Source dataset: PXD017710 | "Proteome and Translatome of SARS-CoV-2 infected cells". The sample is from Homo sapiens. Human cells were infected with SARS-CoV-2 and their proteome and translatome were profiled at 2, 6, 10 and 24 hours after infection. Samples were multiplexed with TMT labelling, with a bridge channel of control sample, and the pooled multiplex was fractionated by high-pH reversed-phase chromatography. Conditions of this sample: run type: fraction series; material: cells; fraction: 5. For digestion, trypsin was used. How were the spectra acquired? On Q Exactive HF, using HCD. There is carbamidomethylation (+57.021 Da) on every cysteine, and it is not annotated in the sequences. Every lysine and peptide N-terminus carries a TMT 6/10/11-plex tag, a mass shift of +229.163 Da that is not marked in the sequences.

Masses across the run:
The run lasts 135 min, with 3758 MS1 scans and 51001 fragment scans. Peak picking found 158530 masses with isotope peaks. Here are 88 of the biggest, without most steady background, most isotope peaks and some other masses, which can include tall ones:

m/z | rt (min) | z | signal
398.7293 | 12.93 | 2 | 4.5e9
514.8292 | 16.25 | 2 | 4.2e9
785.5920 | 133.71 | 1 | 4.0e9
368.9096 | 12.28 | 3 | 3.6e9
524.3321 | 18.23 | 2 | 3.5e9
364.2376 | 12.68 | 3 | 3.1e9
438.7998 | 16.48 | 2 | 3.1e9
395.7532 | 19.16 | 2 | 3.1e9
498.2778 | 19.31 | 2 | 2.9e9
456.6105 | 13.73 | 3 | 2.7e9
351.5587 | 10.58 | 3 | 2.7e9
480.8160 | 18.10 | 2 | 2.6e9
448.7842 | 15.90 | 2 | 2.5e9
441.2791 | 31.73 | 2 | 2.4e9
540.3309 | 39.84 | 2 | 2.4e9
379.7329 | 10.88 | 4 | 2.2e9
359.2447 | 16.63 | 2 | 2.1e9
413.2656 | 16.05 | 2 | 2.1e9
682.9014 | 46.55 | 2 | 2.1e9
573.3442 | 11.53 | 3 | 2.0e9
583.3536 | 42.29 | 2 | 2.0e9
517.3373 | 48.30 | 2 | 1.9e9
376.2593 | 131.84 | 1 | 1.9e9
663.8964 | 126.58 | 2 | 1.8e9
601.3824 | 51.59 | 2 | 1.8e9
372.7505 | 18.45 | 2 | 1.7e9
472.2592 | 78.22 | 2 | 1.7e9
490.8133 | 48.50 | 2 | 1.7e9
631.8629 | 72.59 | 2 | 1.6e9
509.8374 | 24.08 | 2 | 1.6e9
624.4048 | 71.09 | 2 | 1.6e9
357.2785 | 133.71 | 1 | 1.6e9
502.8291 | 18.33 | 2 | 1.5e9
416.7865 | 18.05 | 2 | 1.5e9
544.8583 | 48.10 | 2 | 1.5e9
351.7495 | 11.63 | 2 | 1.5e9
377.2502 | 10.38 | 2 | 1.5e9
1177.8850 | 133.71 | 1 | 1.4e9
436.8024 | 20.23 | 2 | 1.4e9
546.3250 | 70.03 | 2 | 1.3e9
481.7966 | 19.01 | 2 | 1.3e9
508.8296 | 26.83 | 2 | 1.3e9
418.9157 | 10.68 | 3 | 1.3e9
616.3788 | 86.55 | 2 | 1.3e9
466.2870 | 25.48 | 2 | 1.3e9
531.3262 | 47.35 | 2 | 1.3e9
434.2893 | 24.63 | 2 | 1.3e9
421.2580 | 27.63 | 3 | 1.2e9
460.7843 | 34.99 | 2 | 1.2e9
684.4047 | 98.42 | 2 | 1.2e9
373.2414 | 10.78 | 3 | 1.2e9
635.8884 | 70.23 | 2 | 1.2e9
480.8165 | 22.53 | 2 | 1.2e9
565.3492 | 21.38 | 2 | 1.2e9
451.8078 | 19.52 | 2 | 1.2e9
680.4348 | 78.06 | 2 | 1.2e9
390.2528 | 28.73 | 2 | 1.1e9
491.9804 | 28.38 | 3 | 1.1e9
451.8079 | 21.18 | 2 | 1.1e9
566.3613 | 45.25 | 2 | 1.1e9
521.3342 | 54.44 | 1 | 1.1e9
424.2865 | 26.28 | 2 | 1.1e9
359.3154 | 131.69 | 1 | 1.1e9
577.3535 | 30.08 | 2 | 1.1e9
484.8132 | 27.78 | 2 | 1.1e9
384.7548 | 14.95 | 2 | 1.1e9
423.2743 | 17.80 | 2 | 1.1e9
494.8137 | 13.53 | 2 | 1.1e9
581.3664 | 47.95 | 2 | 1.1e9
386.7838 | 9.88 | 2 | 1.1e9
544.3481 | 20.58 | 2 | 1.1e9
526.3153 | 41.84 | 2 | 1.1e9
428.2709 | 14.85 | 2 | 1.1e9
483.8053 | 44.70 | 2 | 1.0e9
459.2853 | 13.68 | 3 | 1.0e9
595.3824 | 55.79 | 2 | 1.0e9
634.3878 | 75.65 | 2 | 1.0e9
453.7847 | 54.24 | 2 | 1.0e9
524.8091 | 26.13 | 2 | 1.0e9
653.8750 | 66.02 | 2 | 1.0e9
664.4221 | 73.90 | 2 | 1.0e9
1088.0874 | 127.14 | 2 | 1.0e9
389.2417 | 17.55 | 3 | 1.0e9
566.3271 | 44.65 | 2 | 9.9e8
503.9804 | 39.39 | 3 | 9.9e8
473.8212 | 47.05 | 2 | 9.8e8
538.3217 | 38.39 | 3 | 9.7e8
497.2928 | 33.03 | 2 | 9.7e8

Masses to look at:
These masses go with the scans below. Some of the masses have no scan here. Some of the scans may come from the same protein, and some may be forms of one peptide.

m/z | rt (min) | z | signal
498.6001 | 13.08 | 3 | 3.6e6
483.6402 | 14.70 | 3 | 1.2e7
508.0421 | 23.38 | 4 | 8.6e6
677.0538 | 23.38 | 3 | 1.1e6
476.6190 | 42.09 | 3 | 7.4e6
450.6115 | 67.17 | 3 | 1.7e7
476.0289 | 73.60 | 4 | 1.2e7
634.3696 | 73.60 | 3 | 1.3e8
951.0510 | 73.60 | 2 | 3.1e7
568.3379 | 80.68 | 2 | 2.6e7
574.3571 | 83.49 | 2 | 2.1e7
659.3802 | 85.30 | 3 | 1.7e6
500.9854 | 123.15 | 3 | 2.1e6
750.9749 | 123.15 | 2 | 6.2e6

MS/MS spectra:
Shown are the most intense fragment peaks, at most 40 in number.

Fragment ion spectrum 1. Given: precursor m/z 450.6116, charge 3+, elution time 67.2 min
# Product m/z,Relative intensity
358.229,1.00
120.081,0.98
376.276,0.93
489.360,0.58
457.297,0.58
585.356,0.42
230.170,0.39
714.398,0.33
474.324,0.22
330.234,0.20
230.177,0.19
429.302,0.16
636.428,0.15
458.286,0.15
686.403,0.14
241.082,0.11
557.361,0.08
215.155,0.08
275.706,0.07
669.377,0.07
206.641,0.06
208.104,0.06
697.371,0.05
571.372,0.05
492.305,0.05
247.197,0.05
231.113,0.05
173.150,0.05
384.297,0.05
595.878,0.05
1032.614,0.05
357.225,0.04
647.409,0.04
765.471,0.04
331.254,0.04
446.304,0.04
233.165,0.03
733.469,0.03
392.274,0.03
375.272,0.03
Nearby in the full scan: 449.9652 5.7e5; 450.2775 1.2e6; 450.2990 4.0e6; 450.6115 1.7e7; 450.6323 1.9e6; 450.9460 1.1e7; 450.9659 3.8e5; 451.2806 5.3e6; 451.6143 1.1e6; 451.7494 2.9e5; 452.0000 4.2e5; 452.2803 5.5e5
Peak assignments:
120.08: F immonium
230.17: cleaved tag
330.23: a1
358.23: b1
376.28: y1
429.30: a2
457.30: b2
489.36: y2
557.36: a3
585.36: b3
636.43: y3
686.40: a4
697.37: b4-NH3
714.40: b4
765.47: y4
Possible sequences:
1. QVQEFLK | firm

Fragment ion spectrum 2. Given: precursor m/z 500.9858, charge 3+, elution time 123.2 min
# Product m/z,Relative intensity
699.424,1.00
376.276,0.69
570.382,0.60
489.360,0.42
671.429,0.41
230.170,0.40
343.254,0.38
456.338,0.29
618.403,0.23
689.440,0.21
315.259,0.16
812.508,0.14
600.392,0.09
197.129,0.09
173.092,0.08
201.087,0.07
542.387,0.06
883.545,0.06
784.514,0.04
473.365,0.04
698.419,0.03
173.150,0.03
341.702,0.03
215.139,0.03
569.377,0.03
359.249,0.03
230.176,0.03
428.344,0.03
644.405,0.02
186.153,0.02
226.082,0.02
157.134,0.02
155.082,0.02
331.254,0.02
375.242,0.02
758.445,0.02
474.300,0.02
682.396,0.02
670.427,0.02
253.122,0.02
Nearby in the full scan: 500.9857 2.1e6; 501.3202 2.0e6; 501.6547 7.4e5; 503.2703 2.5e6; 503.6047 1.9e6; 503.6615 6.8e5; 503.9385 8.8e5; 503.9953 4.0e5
Peak assignments:
173.09: int AE-CO
201.09: int AE
230.17: cleaved tag
315.26: a1
343.25: b1
359.25: y1-NH3
376.28: y1
428.34: a2
456.34: b2
489.36: y2
542.39: a3
570.38: b3
600.39: y3-H2O
618.40: y3
671.43: y4-H2O
682.40: b4-NH3
689.44: y4
699.42: b4
784.51: y5-H2O
812.51: b5
883.55: b6
Possible sequences:
1. ILNELAELK | firm

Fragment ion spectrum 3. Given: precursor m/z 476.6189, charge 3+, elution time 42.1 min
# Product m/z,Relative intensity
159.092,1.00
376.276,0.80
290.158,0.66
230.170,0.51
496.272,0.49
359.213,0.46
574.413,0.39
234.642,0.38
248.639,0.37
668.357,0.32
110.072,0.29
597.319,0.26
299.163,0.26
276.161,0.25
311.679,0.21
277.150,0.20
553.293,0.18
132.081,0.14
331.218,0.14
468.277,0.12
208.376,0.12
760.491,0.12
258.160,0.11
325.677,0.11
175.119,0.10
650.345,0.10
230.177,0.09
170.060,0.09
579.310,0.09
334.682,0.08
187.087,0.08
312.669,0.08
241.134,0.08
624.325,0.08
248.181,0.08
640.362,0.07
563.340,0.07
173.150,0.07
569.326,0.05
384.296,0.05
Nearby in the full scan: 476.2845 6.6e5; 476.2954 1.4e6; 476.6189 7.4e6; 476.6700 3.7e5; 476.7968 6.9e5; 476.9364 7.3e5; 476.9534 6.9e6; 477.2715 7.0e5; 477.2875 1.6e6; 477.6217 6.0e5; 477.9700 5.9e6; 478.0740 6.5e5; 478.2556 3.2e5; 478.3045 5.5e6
Peak assignments:
110.07: H immonium
159.09: W immonium
230.17: cleaved tag
248.64: b2 2+
290.16: b3-H2O 2+
299.16: b3 2+
325.68: b4-H2O 2+
331.22: a1
334.68: b4 2+
359.21: b1
376.28: y1
468.28: a2
496.27: b2
569.33: a3
574.41: y3
579.31: b3-H2O
597.32: b3
640.36: a4
650.35: b4-H2O
668.36: b4
760.49: y4
Possible sequences:
1. EHTAWVVK | firm

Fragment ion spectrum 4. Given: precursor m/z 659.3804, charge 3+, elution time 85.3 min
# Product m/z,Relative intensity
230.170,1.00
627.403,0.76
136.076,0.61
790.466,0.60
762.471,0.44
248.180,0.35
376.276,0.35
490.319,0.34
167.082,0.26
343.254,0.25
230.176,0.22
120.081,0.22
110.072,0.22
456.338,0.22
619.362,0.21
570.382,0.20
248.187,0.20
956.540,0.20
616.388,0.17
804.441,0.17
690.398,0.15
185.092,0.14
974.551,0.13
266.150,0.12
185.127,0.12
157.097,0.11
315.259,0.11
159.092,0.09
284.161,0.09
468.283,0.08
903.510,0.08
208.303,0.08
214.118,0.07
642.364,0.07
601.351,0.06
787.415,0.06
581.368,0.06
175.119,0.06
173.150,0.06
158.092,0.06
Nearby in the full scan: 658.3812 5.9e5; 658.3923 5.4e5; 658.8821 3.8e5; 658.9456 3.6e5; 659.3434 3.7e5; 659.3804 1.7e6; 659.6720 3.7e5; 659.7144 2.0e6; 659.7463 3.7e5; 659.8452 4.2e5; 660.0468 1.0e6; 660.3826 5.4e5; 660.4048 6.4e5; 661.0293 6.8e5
Peak assignments:
136.08: Y immonium
157.10: int PS-CO
167.08: int PS-H2O
185.09: int PS
214.12: int VN
230.17: cleaved tag
266.15: int PSV-H2O
284.16: int PSV
315.26: a1
343.25: b1
376.28: y1
456.34: b2
490.32: y2
570.38: b3
601.35: y3-H2O
619.36: y3
627.40: b4
690.40: y4
762.47: a5
787.42: y5-NH3
790.47: b5
804.44: y5
903.51: y6
956.54: b7-H2O
974.55: b7
Possible sequences:
1. LINGYPSVVNAENK | firm

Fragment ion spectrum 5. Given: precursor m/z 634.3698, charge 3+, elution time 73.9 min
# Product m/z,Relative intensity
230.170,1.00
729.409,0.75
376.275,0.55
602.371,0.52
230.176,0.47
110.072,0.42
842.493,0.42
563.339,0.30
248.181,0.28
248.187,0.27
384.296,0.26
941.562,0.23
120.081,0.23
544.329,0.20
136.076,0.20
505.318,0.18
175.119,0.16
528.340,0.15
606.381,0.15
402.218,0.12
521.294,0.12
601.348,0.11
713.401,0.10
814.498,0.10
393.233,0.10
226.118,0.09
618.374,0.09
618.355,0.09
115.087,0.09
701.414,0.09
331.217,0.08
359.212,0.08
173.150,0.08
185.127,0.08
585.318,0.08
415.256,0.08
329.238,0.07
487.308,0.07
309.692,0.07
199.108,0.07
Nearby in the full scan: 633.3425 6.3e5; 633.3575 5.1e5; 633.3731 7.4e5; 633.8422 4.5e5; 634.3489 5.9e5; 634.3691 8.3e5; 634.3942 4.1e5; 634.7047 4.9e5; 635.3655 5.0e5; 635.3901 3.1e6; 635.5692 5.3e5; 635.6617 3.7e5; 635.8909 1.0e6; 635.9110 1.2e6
Peak assignments:
230.17: cleaved tag
329.24: b1
376.28: y1
487.31: y2-H2O
505.32: y2
544.33: b3
601.35: b4
602.37: y3
701.41: a5
713.40: y4-NH3
729.41: b5
814.50: a6
842.49: b6
941.56: b7
Possible sequences:
1. VSQGQLVVMQPEK | firm

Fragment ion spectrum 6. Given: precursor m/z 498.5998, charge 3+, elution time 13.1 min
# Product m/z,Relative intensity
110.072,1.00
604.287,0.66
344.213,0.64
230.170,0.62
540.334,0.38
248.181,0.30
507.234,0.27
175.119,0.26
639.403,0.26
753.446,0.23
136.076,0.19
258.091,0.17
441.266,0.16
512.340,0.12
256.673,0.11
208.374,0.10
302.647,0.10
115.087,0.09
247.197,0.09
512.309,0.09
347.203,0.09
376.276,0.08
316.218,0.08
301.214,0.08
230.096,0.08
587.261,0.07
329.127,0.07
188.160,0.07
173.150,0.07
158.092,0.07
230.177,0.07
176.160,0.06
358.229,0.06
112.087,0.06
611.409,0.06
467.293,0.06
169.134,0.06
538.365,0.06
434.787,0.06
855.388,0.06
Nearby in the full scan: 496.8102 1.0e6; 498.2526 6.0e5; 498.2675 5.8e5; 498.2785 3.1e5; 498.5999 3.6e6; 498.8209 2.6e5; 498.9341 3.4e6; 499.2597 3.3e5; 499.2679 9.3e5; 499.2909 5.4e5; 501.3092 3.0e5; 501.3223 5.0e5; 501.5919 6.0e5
Peak assignments:
110.07: H immonium
112.09: R-NH3 immonium
158.09: y1-NH3
175.12: y1
230.10: int PC-CO
230.17: cleaved tag
258.09: int PC
302.65: y5 2+
316.22: a1
329.13: int PCA
344.21: b1
347.20: y3
441.27: b2
507.23: y4
512.34: a3
540.33: b3
587.26: y5-NH3
604.29: y5
611.41: a4
639.40: b4
753.45: b5
855.39: y7
Possible sequences:
1. NPVVNHPCATR | firm

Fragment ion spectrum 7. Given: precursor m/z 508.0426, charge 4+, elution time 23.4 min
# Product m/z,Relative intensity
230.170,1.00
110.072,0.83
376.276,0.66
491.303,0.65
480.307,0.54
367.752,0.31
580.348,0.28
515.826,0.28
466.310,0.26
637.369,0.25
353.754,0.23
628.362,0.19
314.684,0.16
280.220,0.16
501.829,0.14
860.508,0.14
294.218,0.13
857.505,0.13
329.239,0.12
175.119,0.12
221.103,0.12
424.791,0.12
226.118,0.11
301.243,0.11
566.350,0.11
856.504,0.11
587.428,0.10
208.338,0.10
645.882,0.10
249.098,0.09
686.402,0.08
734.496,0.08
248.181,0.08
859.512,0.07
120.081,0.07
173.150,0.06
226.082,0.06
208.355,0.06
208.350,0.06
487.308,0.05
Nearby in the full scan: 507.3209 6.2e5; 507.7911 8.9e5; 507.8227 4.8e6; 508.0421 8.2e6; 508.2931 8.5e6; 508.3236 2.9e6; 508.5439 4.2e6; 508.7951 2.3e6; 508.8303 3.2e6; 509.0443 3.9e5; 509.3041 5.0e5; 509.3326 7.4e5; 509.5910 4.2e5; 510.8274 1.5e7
Peak assignments:
110.07: H immonium
120.08: F immonium
226.12: int PQ
230.17: cleaved tag
294.22: b1 2+
314.68: y3 2+
367.75: b2 2+
376.28: y1
480.31: b4 2+
491.30: y2
515.83: b5 2+
580.35: b6 2+
587.43: b1
628.36: y3
637.37: b7 2+
734.50: b2
Possible sequences:
1. KFPQAENQHDK | firm

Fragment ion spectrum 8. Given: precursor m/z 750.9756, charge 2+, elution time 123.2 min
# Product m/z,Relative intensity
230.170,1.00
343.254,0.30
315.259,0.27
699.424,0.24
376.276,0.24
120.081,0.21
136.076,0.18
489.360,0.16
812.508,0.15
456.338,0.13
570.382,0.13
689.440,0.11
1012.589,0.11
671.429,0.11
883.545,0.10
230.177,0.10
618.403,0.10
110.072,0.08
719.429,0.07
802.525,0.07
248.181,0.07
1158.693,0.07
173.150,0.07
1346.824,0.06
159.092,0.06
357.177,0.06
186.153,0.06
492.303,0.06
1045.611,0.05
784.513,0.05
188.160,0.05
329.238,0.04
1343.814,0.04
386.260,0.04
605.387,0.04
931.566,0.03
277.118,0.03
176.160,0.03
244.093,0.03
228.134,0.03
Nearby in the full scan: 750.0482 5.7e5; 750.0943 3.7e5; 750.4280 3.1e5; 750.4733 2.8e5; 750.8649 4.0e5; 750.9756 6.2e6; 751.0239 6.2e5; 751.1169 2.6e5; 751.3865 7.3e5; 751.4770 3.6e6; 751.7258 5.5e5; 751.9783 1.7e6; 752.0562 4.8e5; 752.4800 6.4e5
The same neutral mass as scan 2, in a different charge state and at about the same time. Recurring here: that scan's b3, b4, b5, b6, y1, y2, y3 and y4.
Peak assignments:
228.13: int LN
230.17: cleaved tag
244.09: int NE
315.26: a1
343.25: b1
357.18: int LNE
376.28: y1
456.34: b2
489.36: y2
570.38: b3
618.40: y3
671.43: y4-H2O
689.44: y4
699.42: b4
784.51: y5-H2O
802.53: y5
812.51: b5
883.55: b6
931.57: y6
1012.59: b7
1045.61: y7
1158.69: y8
Possible sequences:
1. ILNELAELK | firm

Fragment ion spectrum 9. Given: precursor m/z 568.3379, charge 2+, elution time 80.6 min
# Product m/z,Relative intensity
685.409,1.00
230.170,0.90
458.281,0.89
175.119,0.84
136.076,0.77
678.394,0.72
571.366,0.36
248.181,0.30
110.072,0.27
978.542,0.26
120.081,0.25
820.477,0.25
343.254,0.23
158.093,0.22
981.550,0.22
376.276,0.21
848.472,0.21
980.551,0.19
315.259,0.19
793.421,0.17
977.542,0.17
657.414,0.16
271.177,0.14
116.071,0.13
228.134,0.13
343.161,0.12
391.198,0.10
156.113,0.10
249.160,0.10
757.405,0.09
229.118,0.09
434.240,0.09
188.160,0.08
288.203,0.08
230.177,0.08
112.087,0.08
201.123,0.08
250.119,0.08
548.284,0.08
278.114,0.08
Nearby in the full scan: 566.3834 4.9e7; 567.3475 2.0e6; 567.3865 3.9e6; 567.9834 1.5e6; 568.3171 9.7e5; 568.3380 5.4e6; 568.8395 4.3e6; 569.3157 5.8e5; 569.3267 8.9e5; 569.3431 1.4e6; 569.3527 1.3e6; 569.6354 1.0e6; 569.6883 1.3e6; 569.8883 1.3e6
Peak assignments:
112.09: R-NH3 immonium
136.08: Y immonium
158.09: y1-NH3
175.12: y1
201.12: int DL-CO
228.13: int LN
229.12: int DL
230.17: cleaved tag
250.12: int NY-CO
271.18: y2-NH3
278.11: int NY
288.20: y2
315.26: a1
343.16: int DLN
343.25: b1
391.20: int LNY
434.24: y3-NH3
458.28: b2
548.28: y4-NH3
571.37: b3
657.41: a4
678.39: y5
685.41: b4
793.42: y6
820.48: a5
848.47: b5
Possible sequences:
1. IDLNYLR | firm

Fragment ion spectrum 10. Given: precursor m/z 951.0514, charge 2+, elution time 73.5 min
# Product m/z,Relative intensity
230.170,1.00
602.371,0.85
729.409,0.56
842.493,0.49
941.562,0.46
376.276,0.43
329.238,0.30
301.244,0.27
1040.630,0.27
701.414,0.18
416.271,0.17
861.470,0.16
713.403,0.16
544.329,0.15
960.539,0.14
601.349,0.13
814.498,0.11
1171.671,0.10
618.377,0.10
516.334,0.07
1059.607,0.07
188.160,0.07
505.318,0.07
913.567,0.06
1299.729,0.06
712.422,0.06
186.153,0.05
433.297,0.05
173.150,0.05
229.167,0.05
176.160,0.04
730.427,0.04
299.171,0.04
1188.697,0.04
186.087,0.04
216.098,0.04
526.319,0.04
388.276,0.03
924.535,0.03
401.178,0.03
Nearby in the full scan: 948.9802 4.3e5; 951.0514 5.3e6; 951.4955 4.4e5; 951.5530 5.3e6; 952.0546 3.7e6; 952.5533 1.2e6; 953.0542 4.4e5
Same neutral mass as scan 5, at another charge and at about the same time. Recurring here: that scan's b3, b4, b5, b6, b7, y1, y2 and y3.
Peak assignments:
186.09: int QG
216.10: int SQ
230.17: cleaved tag
299.17: int GQL
301.24: a1
329.24: b1
376.28: y1
388.28: a2
401.18: int SQGQ
416.27: b2
505.32: y2
516.33: a3
526.32: b3-H2O
544.33: b3
601.35: b4
602.37: y3
701.41: a5
712.42: y4-H2O
713.40: y4-NH3
729.41: b5
730.43: y4
814.50: a6
842.49: b6
861.47: y5
913.57: a7
924.54: b7-NH3
941.56: b7
960.54: y6
1040.63: b8
1059.61: y7
1171.67: b9
1299.73: b10
Possible sequences:
1. VSQGQLVVMQPEK | firm

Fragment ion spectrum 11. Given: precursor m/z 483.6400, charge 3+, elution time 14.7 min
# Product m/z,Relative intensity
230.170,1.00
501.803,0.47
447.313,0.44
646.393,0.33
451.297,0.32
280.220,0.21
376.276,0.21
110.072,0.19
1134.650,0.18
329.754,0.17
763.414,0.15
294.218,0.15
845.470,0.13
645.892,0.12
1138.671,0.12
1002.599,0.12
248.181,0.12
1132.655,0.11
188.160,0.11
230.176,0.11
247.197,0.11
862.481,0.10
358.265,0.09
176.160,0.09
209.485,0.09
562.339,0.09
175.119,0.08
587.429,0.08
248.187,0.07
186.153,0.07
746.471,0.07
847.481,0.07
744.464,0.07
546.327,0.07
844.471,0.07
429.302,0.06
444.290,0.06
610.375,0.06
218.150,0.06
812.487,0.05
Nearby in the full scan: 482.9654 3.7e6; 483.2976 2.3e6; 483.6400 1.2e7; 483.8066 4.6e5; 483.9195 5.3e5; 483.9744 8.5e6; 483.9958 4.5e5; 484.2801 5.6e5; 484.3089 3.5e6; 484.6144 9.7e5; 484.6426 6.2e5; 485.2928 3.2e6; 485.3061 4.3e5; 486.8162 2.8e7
Peak assignments:
230.17: cleaved tag
294.22: b1 2+
358.27: y1-H2O
376.28: y1
429.30: y2-H2O
444.29: b4 2+
447.31: y2
501.80: b5 2+
562.34: y3
587.43: b1
763.41: y5
844.47: y6-H2O
862.48: y6
1002.60: b5
Possible sequences:
1. KVSNDAK | firm

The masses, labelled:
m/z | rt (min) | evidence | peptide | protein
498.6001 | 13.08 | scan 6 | NPVVNHPCATR | DIAPH2
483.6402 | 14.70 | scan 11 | KVSNDAK | PDIA4
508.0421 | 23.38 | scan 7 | KFPQAENQHDK | DIAPH2 (or a close relative)
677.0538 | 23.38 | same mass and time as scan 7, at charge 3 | KFPQAENQHDK | DIAPH2 (or a close relative)
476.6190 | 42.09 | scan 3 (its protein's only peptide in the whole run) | EHTAWVVK | RPTOR (rests on one peptide)
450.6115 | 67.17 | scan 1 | QVQEFLK | PDIA4
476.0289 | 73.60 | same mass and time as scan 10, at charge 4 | VSQGQLVVMQPEK | PDIA4
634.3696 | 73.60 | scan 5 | VSQGQLVVMQPEK | PDIA4
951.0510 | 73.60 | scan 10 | VSQGQLVVMQPEK | PDIA4
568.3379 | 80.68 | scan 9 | IDLNYLR | NIT1
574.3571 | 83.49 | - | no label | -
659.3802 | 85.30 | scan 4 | LINGYPSVVNAENK | PAXBP1
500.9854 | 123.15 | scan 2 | ILNELAELK | DIAPH2 (or a close relative)
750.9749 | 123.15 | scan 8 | ILNELAELK | DIAPH2 (or a close relative)

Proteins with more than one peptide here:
- Scans 1, 5, 10 and 11: 3 peptides of Protein disulfide-isomerase A4 (PDIA4, P13667). These scans cover residues 295-301, 350-362 and 401-407 of its 645 residues.
- Scans 2, 6, 7 and 8: 3 peptides of Isoform 2 of Protein diaphanous homolog 2 (DIAPH2, O60879-2). These scans cover residues 760-768, 932-942 and 1079-1089 of its 1096 residues. 2 of the peptides could also come from a close relative.